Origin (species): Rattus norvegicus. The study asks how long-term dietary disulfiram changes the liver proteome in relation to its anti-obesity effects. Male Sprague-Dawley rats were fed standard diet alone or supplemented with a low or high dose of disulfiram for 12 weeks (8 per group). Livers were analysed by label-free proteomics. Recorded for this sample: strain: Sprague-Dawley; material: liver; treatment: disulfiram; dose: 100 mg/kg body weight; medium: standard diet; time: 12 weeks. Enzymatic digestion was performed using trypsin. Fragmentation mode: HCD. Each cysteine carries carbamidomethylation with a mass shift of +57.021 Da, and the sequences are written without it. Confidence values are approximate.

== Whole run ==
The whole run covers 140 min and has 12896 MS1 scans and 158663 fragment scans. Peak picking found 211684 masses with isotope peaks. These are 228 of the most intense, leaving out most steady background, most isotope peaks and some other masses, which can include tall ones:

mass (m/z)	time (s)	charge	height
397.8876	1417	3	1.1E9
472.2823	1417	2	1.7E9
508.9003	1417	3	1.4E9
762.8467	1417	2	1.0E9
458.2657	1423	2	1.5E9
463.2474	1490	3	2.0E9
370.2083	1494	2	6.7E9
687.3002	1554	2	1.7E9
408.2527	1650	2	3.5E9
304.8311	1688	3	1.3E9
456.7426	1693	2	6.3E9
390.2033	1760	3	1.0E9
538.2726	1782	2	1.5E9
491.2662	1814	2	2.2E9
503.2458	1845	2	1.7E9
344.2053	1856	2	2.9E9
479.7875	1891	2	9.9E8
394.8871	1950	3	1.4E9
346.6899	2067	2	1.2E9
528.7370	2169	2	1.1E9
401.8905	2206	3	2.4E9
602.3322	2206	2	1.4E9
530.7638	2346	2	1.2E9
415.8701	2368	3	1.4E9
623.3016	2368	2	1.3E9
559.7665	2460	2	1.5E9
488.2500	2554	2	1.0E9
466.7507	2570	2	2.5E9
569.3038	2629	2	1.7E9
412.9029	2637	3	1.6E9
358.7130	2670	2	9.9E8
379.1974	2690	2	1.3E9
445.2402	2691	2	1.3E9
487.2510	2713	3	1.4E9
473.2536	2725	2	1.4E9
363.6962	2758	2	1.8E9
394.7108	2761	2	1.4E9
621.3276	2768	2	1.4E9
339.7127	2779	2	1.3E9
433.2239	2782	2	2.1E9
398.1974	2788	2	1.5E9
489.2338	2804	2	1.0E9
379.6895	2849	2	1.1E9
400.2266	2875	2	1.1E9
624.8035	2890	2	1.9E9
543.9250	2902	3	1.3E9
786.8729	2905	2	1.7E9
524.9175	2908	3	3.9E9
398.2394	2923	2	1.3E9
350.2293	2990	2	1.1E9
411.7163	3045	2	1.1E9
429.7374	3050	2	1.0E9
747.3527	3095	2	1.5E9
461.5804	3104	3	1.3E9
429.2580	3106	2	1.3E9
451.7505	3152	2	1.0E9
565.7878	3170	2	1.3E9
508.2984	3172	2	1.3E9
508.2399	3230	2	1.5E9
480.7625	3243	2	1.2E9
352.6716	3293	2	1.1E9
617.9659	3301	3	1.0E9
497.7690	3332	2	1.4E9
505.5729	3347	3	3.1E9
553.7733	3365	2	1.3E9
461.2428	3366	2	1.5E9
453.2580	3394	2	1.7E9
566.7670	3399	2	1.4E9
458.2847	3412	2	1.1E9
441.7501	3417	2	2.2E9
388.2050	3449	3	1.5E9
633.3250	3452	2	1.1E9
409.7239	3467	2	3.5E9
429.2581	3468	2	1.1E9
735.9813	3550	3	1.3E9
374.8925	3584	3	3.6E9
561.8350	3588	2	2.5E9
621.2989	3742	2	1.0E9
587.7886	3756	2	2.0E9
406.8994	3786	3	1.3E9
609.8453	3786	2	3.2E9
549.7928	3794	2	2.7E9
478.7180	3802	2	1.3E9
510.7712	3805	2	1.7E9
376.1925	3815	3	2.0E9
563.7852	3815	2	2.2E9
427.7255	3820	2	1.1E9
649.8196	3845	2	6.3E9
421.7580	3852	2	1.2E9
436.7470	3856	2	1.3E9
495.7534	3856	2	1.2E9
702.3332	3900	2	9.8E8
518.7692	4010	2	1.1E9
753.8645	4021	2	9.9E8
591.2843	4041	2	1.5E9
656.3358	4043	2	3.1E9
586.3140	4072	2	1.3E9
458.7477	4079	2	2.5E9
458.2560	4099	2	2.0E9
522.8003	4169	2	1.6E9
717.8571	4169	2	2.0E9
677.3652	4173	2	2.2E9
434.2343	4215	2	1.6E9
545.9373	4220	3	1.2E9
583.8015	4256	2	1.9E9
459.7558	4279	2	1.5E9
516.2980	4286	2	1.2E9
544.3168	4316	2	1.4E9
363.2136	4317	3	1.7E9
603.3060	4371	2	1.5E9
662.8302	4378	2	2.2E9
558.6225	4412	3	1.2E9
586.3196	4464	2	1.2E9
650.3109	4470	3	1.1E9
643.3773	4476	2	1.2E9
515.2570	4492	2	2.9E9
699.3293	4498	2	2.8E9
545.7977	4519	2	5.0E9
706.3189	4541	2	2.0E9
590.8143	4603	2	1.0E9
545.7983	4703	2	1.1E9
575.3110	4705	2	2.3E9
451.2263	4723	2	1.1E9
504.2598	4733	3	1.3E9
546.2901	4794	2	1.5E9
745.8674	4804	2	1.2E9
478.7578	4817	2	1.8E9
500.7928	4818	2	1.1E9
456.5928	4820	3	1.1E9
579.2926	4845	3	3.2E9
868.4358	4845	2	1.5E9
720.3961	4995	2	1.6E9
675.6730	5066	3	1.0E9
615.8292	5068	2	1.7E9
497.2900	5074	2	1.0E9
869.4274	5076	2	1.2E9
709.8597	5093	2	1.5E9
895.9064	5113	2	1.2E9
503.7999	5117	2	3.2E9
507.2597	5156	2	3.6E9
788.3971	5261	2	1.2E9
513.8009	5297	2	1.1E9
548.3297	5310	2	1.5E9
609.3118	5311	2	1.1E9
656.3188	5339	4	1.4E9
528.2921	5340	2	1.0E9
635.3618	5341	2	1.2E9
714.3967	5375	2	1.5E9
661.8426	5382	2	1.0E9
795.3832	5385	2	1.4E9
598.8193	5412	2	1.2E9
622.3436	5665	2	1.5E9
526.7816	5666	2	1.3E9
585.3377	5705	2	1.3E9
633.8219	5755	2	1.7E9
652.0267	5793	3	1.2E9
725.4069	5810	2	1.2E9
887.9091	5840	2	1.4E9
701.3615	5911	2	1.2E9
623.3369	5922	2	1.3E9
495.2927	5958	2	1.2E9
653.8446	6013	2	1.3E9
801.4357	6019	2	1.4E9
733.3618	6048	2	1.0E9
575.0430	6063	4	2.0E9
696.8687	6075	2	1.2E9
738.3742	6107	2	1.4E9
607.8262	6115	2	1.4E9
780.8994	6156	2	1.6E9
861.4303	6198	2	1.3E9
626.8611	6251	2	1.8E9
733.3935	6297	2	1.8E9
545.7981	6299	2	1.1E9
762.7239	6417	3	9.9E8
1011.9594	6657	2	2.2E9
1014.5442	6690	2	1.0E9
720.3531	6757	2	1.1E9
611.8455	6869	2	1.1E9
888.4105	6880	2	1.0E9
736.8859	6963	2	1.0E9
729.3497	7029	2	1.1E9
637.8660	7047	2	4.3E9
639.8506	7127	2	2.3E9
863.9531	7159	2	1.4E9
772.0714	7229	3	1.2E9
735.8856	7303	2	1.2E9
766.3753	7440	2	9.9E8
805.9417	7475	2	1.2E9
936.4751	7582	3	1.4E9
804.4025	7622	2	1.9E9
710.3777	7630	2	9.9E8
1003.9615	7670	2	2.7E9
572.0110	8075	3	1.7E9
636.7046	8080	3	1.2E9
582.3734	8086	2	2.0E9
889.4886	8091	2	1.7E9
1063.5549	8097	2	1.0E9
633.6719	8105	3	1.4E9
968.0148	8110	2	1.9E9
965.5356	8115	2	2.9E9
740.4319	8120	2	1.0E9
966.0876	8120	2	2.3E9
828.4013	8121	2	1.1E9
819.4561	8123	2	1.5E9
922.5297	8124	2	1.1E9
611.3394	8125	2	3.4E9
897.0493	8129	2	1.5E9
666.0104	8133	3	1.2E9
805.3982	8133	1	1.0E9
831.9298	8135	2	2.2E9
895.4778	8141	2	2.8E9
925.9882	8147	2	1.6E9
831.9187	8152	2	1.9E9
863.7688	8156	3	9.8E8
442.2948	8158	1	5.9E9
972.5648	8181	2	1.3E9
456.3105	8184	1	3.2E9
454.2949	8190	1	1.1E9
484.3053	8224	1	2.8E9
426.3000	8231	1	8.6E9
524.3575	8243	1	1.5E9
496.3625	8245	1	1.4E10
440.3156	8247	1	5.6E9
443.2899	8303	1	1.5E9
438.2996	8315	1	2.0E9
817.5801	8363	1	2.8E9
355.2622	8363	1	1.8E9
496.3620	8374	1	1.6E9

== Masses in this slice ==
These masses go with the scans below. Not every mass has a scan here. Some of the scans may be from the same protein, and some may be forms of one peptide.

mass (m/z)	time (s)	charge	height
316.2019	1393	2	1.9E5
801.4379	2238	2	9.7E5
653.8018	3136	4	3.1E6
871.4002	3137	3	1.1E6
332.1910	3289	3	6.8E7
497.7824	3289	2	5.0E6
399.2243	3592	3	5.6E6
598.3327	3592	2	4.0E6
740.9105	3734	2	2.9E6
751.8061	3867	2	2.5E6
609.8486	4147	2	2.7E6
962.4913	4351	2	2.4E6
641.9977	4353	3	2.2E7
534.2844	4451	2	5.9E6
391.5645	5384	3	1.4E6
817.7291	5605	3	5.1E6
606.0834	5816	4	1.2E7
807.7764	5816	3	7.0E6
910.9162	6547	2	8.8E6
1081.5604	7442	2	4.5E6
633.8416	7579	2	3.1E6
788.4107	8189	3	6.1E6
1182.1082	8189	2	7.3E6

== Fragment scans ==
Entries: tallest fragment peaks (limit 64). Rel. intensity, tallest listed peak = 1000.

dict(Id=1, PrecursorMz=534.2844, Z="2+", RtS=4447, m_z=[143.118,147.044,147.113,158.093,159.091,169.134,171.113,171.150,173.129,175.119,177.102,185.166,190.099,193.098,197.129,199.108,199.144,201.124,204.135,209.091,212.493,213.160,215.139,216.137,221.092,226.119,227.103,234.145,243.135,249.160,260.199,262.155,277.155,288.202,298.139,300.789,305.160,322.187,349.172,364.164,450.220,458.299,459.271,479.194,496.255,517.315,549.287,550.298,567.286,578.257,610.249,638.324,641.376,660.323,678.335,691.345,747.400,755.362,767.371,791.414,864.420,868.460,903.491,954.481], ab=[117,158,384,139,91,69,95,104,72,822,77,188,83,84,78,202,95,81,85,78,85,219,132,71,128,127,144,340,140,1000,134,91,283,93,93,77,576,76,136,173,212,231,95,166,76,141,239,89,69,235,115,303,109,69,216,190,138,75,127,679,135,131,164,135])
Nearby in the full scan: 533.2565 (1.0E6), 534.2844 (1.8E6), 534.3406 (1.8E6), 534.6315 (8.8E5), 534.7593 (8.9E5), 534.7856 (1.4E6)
Possible sequences:
* LYLEVTDSK	secure, 99%
Interpreted peaks: 147.113 y1 +K, 234.145 y2 +S, 349.172 y3 +D, 450.220 y4 +T, 549.287 y5 +V, 678.335 y6 +E, 791.414 y7 +L, 954.481 y8 +Y, 277.155 b2 +LY, 216.137 y2-H2O, 660.323 y6-H2O, 249.160 a2

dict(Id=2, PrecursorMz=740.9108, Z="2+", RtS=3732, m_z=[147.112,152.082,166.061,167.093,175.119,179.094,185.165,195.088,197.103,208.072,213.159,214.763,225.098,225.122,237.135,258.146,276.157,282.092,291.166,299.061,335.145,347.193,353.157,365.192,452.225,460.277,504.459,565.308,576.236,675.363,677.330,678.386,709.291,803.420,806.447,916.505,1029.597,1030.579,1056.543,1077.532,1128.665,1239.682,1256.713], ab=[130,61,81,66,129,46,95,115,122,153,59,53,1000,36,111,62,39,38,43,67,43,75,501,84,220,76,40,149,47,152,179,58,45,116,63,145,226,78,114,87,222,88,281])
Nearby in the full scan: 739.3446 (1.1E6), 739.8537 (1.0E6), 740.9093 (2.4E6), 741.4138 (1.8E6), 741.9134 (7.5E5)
Possible sequences:
* SHQVLLQSQLAEK	secure, 99%
Interpreted peaks: 147.112 y1 +K, 276.157 y2 +E, 347.193 y3 +A, 460.277 y4 +L, 675.363 y6 +SQ, 803.420 y7 +Q, 916.505 y8 +L, 1029.597 y9 +L, 1128.665 y10 +V, 1256.713 y11 +Q, 225.098 b2 +SH, 353.157 b3 +Q, 452.225 b4 +V, 565.308 b5 +L, 678.386 b6 +L, 806.447 b7 +Q, 258.146 y2-H2O, 1239.682 y11-NH3, 335.145 b3-H2O, 197.103 a2, 185.165 int(VL-CO), 213.159 int(VL), 365.192 int(HQV)

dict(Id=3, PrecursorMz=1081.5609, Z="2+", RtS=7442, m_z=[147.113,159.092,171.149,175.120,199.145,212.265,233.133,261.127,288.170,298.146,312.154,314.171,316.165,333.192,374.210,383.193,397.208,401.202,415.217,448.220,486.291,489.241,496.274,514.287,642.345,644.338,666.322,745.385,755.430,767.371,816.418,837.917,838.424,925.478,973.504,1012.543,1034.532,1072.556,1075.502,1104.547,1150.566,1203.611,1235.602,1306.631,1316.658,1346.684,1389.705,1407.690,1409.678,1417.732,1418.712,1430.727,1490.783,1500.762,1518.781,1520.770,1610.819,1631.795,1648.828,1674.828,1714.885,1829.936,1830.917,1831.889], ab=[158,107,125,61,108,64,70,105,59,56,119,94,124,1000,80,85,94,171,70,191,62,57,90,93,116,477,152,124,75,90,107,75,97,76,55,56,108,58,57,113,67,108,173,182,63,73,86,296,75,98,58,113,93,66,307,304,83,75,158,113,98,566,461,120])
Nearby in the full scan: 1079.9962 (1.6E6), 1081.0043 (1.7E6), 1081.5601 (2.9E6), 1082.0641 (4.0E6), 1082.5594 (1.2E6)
Possible sequences: no peptide assigned

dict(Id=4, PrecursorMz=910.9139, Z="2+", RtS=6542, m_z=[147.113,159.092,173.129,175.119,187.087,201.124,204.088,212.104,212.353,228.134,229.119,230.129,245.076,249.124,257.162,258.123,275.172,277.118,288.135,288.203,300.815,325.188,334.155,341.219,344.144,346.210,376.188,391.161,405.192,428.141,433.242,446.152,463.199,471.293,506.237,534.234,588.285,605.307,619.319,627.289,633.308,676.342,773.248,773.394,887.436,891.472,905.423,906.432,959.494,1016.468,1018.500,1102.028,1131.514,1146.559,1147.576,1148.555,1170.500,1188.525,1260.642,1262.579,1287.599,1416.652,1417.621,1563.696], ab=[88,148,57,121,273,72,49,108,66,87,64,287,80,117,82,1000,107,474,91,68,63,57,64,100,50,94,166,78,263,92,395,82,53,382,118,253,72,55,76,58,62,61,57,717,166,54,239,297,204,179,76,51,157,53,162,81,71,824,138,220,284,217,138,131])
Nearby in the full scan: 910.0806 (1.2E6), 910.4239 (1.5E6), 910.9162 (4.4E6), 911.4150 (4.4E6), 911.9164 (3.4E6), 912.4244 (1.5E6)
Possible sequences:
* AWFEVGDENPGWSAQK	secure, 99%
Interpreted peaks: 147.113 y1 +K, 275.172 y2 +Q, 346.210 y3 +A, 433.242 y4 +S, 619.319 y5 +W, 676.342 y6 +G, 773.394 y7 +P, 887.436 y8 +N, 1016.468 y9 +E, 1131.514 y10 +D, 1188.525 y11 +G, 1287.599 y12 +V, 1416.652 y13 +E, 1563.696 y14 +F, 258.123 b2 +AW, 405.192 b3 +F, 534.234 b4 +E, 633.308 b5 +V, 257.162 y2-H2O, 1170.500 y11-H2O, 230.129 a2, 506.237 a4, 605.307 a5, 201.124 int(EV-CO), 212.104 int(NP), 229.119 int(EV), 245.076 int(DE), 249.124 int(FE-CO), 277.118 int(FE), 334.155 int(WF), 376.188 int(FEV), 463.199 int(WFE), 627.289 int(PGWSAQ), 159.092 immonium W

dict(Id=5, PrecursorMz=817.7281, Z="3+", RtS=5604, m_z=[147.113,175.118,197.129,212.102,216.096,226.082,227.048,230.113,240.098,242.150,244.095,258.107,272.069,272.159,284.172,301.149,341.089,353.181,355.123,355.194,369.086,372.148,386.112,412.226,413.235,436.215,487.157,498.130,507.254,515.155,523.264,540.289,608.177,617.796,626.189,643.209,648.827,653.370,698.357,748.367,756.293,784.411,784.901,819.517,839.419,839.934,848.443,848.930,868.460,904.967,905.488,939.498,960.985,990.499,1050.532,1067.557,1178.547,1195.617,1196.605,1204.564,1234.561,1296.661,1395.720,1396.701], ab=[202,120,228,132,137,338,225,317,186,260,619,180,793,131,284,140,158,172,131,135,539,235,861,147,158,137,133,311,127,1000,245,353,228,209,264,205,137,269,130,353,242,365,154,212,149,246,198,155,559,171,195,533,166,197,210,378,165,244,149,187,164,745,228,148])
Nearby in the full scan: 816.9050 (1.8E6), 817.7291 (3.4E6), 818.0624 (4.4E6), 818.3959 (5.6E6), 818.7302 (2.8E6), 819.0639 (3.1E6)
Possible sequences:
* CQ[Ammonia-loss]NEQLQTAVTQQASQIQQHK	uncertain, 55%
* CQN[Ammonia-loss]EQLQTAVTQQASQIQQHK	outside chance, 15%
* none of these	outside chance, 30%
Same sequence; the site is what is uncertain.
Interpreted peaks (top candidate): 147.113 y1 +K, 284.172 y2 +H, 412.226 y3 +Q, 540.289 y4 +Q, 653.370 y5 +I, 868.460 y7 +SQ, 939.498 y8 +A, 1067.557 y9 +Q, 1195.617 y10 +Q, 1296.661 y11 +T, 648.827 y11 2+, 1395.720 y12 +V, 784.411 y14 2+ +TA, 848.443 y15 2+ +Q, 272.069 b2 +CQ[Ammonia-loss], 386.112 b3 +N, 515.155 b4 +E, 643.209 b5 +Q, 756.293 b6 +L, 523.264 y4-NH3, 1050.532 y9-NH3, 839.934 y15-NH3 2+, 369.086 b3-NH3, 498.130 b4-NH3, 626.189 b5-NH3, 487.157 a4, 212.102 int(QT-H2O), 216.096 int(SQ), 226.082 int(Q[Ammonia-loss]N), 230.113 int(QT), 240.098 int(EQ-H2O), 242.150 int(QL), 258.107 int(EQ), 272.159 int(TAV), 301.149 int(QTA), 355.123 int(Q[Ammonia-loss]NE), 372.148 int(NEQ)

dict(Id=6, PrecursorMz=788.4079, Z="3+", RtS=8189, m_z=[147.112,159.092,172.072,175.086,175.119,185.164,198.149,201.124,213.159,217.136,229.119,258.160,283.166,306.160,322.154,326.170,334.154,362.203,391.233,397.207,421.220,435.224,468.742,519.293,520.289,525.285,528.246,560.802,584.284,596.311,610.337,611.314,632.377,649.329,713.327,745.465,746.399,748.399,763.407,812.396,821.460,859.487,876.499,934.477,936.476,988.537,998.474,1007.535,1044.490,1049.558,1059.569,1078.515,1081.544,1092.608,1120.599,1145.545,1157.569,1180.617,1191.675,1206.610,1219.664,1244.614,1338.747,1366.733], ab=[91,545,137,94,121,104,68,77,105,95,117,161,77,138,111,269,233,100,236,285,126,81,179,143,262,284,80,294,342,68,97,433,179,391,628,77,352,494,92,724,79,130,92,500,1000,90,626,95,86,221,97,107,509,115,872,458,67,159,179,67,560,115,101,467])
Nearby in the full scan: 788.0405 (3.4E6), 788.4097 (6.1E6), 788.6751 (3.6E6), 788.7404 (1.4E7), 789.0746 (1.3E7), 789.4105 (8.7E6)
Possible sequences:
* ESGDVLLSGADIFAELGEVVSGAK	favoured, 75%
* none of these	outside chance, 25%
Interpreted peaks: 147.112 y1 +K, 362.203 y4 +SGA, 746.399 y8, 859.487 y9 +L, 988.537 y10 +E, 1059.569 y11 +A, 1044.490 b11, 1157.569 b12 +I, 201.124 y2-NH3

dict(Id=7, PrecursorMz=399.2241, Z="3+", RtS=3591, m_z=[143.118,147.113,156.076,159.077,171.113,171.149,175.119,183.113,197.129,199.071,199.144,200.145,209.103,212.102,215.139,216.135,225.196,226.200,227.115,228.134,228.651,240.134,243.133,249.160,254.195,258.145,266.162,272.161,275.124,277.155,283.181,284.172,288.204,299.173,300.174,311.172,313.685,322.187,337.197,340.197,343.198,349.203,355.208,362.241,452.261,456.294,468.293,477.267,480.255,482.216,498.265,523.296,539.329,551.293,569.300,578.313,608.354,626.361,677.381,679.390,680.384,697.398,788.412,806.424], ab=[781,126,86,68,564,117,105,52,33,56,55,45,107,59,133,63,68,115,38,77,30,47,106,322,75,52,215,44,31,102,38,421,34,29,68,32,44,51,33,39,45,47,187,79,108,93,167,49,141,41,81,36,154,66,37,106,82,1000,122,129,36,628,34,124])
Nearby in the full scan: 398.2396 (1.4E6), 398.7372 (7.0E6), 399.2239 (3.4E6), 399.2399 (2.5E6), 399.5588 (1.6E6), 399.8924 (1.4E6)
Compared with scan 1, this peptide measures about 128.10 Da heavier. Shared peaks include that scan's b2 and y1. Moved by the same mass: scan 1's y2 to 362.241 (y3 here), y3 to 477.267 (y4 here), y4 to 578.313 (y5 here), y5 to 677.381 (y6 here), y6 to 806.424 (y7 here).
Possible sequences:
* LYLEVTDSKK	probable, 90%
Interpreted peaks: 147.113 y1 +K, 362.241 y3 +SK, 477.267 y4 +D, 578.313 y5 +T, 677.381 y6 +V, 806.424 y7 +E, 277.155 b2 +LY, 788.412 y7-H2O, 249.160 a2

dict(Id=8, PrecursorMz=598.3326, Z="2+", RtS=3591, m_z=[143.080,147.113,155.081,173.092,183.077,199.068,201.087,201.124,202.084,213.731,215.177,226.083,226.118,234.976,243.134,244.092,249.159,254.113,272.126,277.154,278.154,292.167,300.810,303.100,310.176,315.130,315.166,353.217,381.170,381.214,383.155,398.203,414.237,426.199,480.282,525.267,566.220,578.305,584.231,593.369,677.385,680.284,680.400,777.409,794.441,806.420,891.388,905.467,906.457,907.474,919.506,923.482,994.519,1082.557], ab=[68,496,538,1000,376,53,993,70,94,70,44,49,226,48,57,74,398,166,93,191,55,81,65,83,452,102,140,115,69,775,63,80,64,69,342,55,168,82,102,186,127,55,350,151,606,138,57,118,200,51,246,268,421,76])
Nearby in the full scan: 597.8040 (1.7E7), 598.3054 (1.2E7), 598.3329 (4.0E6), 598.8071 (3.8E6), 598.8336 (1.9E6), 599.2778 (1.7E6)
The same neutral mass as scan 7, in a different charge state and at about the same time. Recurring here: scan 7's b2, y1, y5, y6 and y7.
Possible sequences:
* LYLEVTDSKK	secure, 99%
Interpreted peaks: 147.113 y1 +K, 578.305 y5, 677.385 y6 +V, 806.420 y7 +E, 919.506 y8 +L, 1082.557 y9 +Y, 277.154 b2 +LY, 249.159 a2
Another precursor seems to contribute: EAAENSLVAYK, charge 2, m/z 597.80; its peaks: 201.087 b2, 272.126 b3, 310.176 y2, 381.214 y3, 480.282 y4, 680.400 y6, 794.441 y7, 923.482 y8, 994.519 y9

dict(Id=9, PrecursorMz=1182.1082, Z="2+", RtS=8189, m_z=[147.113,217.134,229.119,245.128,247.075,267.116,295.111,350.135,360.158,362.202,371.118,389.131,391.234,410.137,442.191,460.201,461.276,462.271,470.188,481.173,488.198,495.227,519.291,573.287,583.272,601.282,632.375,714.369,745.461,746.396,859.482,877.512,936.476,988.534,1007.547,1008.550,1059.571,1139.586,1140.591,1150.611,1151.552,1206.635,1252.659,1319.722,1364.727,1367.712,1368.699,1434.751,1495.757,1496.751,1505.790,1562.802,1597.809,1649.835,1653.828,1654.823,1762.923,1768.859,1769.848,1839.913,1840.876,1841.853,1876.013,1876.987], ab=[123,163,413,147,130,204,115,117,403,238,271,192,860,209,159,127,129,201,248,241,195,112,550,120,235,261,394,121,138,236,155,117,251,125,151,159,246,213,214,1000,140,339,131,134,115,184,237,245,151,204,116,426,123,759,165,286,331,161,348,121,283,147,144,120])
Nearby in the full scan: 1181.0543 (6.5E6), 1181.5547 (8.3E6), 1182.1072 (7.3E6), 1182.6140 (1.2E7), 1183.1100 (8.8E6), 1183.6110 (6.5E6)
Possible sequences:
* ESGDVLLSGADIFAELGEVVSGAK	secure, 99%
Interpreted peaks: 147.113 y1 +K, 362.202 y4 +SGA, 461.276 y5 +V, 746.396 y8 +GEV, 859.482 y9 +L, 988.534 y10 +E, 1059.571 y11 +A, 1206.635 y12 +F, 1319.722 y13 +I, 1434.751 y14 +D, 1505.790 y15 +A, 1562.802 y16 +G, 1649.835 y17 +S, 1762.923 y18 +L, 1876.013 y19 +L, 389.131 b4, 488.198 b5 +V, 601.282 b6 +L, 714.369 b7 +L, 371.118 b4-H2O, 470.188 b5-H2O, 583.272 b6-H2O, 460.201 a5, 573.287 a6

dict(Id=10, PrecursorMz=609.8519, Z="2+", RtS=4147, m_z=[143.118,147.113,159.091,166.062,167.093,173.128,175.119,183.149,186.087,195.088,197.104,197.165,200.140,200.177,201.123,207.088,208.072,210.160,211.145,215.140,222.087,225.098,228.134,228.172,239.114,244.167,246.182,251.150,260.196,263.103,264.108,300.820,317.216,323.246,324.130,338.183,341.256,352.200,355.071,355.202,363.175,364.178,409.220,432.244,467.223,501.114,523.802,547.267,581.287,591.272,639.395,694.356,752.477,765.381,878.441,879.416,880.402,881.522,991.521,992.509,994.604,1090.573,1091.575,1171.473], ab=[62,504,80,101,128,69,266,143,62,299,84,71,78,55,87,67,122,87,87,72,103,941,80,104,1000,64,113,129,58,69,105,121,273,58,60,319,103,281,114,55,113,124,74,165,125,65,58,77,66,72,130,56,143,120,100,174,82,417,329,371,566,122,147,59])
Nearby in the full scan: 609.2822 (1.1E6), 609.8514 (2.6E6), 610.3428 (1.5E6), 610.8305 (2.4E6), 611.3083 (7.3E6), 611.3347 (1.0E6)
Possible sequences:
* SHLEIITHLR	secure, 99%
Interpreted peaks: 175.119 y1 +R, 639.395 y5, 752.477 y6 +I, 881.522 y7 +E, 994.604 y8 +L, 225.098 b2 +SH, 338.183 b3 +L, 467.223 b4 +E, 207.088 b2-H2O, 197.104 a2, 352.200 int(ITH)

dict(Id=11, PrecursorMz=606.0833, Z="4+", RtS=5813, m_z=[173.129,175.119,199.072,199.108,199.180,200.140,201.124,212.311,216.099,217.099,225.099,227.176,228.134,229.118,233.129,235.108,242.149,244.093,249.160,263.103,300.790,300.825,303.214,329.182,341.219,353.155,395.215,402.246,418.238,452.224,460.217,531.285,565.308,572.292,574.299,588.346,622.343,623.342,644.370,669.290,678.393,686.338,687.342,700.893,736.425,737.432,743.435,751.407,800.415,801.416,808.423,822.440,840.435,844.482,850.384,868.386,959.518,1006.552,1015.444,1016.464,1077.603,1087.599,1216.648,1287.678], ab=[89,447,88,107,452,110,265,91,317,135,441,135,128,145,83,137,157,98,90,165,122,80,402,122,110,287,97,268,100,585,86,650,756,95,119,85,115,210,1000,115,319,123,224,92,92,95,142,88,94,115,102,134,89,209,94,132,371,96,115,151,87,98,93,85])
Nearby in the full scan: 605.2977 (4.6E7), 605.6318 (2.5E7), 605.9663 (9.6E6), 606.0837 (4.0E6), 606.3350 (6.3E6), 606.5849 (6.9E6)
Relative to scan 2, this peptide measures about 940.50 Da heavier. Shared peaks include that scan's b2, b3, b4, b5 and b6. Moved by the same mass: that scan's y1 to 1087.599 (y9 here), y2 to 1216.648 (y10 here), y3 to 1287.678 (y11 here).
Possible sequences:
* SHQVLLQSQLAEKDTVIENLR	secure, 99%
Interpreted peaks: 175.119 y1 +R, 402.246 y3 +NL, 531.285 y4 +E, 644.370 y5 +I, 743.435 y6 +V, 844.482 y7 +T, 959.518 y8 +D, 1087.599 y9 +K, 1216.648 y10 +E, 1287.678 y11 +A, 700.893 y12 2+ +L, 808.423 y14 2+ +SQ, 225.099 b2 +SH, 353.155 b3 +Q, 452.224 b4 +V, 565.308 b5 +L, 678.393 b6 +L, 395.215 b7-NH3 2+, 173.129 int(TV-CO), 199.180 int(LL-CO), 200.140 int(QV-CO), 201.124 int(TV), 216.099 int(QS), 227.176 int(LL), 228.134 int(QV), 242.149 int(LQ), 244.093 int(EN), 329.182 int(LQS), 341.219 int(QVL)

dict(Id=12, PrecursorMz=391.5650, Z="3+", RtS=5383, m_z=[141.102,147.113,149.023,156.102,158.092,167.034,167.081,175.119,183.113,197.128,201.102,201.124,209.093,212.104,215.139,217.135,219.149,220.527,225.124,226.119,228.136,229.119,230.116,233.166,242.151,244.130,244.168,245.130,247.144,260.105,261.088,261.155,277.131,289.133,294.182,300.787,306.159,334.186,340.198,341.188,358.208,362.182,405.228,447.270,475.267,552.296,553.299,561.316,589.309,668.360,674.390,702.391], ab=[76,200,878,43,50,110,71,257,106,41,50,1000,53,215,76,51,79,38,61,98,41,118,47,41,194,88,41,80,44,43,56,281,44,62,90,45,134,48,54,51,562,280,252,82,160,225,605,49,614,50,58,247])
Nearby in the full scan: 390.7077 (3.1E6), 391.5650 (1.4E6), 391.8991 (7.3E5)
Possible sequences: no peptide assigned

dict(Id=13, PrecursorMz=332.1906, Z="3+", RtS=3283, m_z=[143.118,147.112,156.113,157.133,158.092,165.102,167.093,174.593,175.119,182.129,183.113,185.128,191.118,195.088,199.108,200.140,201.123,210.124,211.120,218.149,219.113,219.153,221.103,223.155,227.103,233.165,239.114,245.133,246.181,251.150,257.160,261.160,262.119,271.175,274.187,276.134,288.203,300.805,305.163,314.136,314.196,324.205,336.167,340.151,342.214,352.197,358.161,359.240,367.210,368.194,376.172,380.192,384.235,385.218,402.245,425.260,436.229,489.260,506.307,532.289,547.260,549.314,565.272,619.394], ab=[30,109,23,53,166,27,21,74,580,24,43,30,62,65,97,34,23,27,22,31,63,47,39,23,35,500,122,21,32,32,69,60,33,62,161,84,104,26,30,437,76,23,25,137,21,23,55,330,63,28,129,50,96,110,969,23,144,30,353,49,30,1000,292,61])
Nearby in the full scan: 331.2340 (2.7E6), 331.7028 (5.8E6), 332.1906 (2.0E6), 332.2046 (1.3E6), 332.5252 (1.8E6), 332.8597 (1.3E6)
Possible sequences:
* HTHLFALR	secure, 99%
Interpreted peaks: 175.119 y1 +R, 288.203 y2 +L, 359.240 y3 +A, 506.307 y4 +F, 619.394 y5 +L, 239.114 b2 +HT, 376.172 b3 +H, 489.260 b4 +L, 245.133 b4 2+, 158.092 y1-NH3, 271.175 y2-NH3, 342.214 y3-NH3, 221.103 b2-H2O, 358.161 b3-H2O, 211.120 a2, 352.197 int(THL)

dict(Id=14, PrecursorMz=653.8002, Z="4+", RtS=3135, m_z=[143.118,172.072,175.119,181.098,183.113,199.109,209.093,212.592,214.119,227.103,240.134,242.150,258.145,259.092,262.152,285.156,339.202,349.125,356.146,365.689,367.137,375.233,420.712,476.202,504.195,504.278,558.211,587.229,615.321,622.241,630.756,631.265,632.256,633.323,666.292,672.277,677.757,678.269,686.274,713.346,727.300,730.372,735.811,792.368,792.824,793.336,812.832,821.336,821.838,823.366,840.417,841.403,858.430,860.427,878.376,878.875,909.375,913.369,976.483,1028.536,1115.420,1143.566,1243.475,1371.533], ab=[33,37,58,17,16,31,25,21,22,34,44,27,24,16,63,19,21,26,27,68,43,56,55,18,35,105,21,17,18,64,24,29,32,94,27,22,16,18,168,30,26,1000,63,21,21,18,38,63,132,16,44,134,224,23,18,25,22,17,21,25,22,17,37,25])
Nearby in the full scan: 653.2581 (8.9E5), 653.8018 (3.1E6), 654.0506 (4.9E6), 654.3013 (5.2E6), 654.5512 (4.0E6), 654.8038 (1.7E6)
Possible sequences:
* DNHHQGSHSDGAQVNGIQPEEISR	secure, 99%
Interpreted peaks: 175.119 y1 +R, 262.152 y2 +S, 375.233 y3 +I, 504.278 y4 +E, 633.323 y5 +E, 730.372 y6 +P, 365.689 y6 2+, 858.430 y7 +Q, 1028.536 y9 +GI, 367.137 b3 +DNH, 504.195 b4 +H, 632.256 b5 +Q, 913.369 b8 +GSH, 1115.420 b10 +SD, 558.211 b10 2+, 1243.475 b12 +GA, 622.241 b12 2+, 1371.533 b13 +Q, 686.274 b13 2+, 735.811 b14 2+ +V, 792.824 b15 2+ +N, 821.336 b16 2+ +G, 615.321 y5-H2O, 713.346 y6-NH3, 840.417 y7-H2O, 841.403 y7-NH3, 420.712 y7-H2O 2+, 349.125 b3-H2O, 677.757 b13-NH3 2+, 727.300 b14-NH3 2+, 812.832 b16-NH3 2+, 476.202 a4, 172.072 int(NG), 199.109 int(PE-CO), 209.093 int(PE-H2O), 214.119 int(VN), 227.103 int(PE), 242.150 int(IQ), 259.092 int(EE), 285.156 int(NGI), 339.202 int(IQP), 356.146 int(PEE)

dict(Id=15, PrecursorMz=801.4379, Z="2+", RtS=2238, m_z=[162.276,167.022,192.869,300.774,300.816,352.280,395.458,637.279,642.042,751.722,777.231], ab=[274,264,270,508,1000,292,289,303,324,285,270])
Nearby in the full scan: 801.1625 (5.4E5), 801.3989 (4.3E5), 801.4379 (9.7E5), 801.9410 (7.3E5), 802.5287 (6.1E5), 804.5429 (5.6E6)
Possible sequences:
* GQYCKLHILQVSR	outside chance, 30%
* none of these	favoured, 70%
Interpreted peaks: 637.279 b5

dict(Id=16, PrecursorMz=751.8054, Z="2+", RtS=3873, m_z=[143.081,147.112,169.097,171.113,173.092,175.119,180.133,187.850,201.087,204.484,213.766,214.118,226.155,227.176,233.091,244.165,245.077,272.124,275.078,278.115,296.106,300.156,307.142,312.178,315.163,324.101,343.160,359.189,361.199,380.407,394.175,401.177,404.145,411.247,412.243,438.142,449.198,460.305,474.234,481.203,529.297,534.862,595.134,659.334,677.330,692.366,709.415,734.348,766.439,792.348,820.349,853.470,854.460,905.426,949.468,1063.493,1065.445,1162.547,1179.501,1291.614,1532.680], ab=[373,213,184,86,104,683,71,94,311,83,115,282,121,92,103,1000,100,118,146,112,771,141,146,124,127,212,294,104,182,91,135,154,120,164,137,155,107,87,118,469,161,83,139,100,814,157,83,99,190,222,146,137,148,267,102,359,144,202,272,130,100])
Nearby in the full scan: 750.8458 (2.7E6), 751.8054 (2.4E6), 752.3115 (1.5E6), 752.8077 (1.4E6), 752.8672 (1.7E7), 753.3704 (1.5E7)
Possible sequences:
* CYNCLDPVSSCK	secure, 99%
Interpreted peaks: 147.112 y1 +K, 307.142 y2 +C, 394.175 y3 +S, 481.203 y4 +S, 677.330 y6 +PV, 792.348 y7 +D, 905.426 y8 +L, 1065.445 y9 +C, 1179.501 y10 +N, 324.101 b2 +CY, 438.142 b3 +N, 296.106 a2

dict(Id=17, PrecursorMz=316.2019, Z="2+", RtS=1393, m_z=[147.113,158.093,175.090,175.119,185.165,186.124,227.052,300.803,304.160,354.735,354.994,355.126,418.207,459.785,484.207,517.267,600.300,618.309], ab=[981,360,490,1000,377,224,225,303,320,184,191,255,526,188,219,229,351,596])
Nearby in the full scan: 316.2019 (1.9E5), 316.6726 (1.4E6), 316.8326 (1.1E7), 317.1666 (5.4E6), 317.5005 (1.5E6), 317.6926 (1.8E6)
Possible sequences: unassigned

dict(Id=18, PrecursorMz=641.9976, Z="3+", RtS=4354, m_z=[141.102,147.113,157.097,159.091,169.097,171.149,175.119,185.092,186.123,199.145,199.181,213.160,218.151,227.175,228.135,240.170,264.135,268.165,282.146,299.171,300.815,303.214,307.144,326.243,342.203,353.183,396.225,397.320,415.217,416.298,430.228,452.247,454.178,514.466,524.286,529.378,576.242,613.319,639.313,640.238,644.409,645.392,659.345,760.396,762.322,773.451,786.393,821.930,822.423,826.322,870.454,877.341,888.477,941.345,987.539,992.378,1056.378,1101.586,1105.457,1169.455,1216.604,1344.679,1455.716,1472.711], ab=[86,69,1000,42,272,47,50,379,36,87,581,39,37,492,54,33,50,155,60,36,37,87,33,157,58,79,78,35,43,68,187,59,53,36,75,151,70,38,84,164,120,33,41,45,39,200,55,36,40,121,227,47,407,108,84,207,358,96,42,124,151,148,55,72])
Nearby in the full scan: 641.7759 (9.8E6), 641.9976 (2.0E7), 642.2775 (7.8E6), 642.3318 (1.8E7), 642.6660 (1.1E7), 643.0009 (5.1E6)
Possible sequences:
* SPPAVQQDNVDEDLIRK	secure, 99%
Interpreted peaks: 147.113 y1 +K, 303.214 y2 +R, 416.298 y3 +I, 529.378 y4 +L, 644.409 y5 +D, 773.451 y6 +E, 888.477 y7 +D, 987.539 y8 +V, 1101.586 y9 +N, 1216.604 y10 +D, 1344.679 y11 +Q, 1472.711 y12 +Q, 786.393 y13 2+ +V, 821.930 y14 2+ +A, 870.454 y15 2+ +P, 185.092 b2 +SP, 282.146 b3 +P, 353.183 b4 +A, 452.247 b5 +V, 1455.716 y12-NH3, 264.135 b3-H2O, 157.097 a2, 141.102 int(PA-CO), 169.097 int(PA), 199.181 int(LI-CO), 227.175 int(LI), 228.135 int(VQ), 268.165 int(PAV), 299.171 int(AVQ), 342.203 int(DLI), 396.225 int(PAVQ), 524.286 int(PAVQQ), 639.313 int(PAVQQD)

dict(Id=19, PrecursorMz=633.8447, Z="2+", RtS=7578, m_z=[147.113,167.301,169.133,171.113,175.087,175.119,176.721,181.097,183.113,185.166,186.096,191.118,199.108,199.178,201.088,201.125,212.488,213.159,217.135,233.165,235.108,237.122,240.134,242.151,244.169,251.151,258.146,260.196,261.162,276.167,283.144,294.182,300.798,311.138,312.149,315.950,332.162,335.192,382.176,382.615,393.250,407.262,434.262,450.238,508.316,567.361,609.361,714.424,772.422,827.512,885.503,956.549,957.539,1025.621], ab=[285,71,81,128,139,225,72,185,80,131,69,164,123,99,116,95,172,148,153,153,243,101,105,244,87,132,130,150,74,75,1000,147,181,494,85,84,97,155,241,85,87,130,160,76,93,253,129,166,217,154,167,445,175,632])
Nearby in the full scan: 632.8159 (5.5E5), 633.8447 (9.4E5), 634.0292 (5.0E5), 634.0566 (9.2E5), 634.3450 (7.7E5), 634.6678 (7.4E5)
Possible sequences:
* FYALYTTFIK	secure, 99%
Interpreted peaks: 147.113 y1 +K, 260.196 y2 +I, 407.262 y3 +F, 508.316 y4 +T, 609.361 y5 +T, 772.422 y6 +Y, 885.503 y7 +L, 956.549 y8 +A, 311.138 b2 +FY, 382.176 b3 +A, 283.144 a2

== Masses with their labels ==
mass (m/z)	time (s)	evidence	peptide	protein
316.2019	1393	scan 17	unlabelled	-
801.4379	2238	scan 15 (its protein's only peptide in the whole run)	GQYCKLHILQVSR (only a guess)	RCG46764, isoform CRA_c (A6IXQ9), if the peptide is right (rests on one peptide)
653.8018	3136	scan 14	DNHHQGSHSDGAQVNGIQPEEISR	Uso1
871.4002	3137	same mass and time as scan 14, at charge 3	DNHHQGSHSDGAQVNGIQPEEISR	Uso1
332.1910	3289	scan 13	HTHLFALR	Map1
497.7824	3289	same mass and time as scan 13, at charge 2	HTHLFALR	Map1
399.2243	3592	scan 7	LYLEVTDSKK	Uso1
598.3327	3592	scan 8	LYLEVTDSKK	Uso1
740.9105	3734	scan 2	SHQVLLQSQLAEK	Uso1
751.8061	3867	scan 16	CYNCLDPVSSCK	Cd59
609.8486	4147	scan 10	SHLEIITHLR	Letmd1
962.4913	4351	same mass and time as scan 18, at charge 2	SPPAVQQDNVDEDLIRK	Uba1
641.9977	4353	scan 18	SPPAVQQDNVDEDLIRK	Uba1
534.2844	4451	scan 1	LYLEVTDSK	Uso1
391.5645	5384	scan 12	unlabelled	-
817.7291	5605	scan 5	CQ[Ammonia-loss]NEQLQTAVTQQASQIQQHK (uncertain)	Uso1, if the peptide is right
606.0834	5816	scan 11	SHQVLLQSQLAEKDTVIENLR	Uso1
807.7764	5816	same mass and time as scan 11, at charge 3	SHQVLLQSQLAEKDTVIENLR	Uso1
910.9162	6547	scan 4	AWFEVGDENPGWSAQK	Uso1
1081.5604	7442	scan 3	unlabelled	-
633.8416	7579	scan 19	FYALYTTFIK	Letmd1
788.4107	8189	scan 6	ESGDVLLSGADIFAELGEVVSGAK (uncertain)	Crym, if the peptide is right
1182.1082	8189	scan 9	ESGDVLLSGADIFAELGEVVSGAK	Crym

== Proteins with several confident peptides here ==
- Scans 1, 2, 4, 7, 8, 11 and 14: 6 peptides of General vesicular transport factor p115 (Uso1, P41542). These scans cover residues 261-276, 711-734, 744-764 and 895-904 of its 959 residues. Scan 5 may belong here too.
- Scans 10 and 19: 2 peptides of LETM1 domain containing 1 (Letmd1, B0K026). These scans cover residues 82-91 and 190-199 of its 371 residues.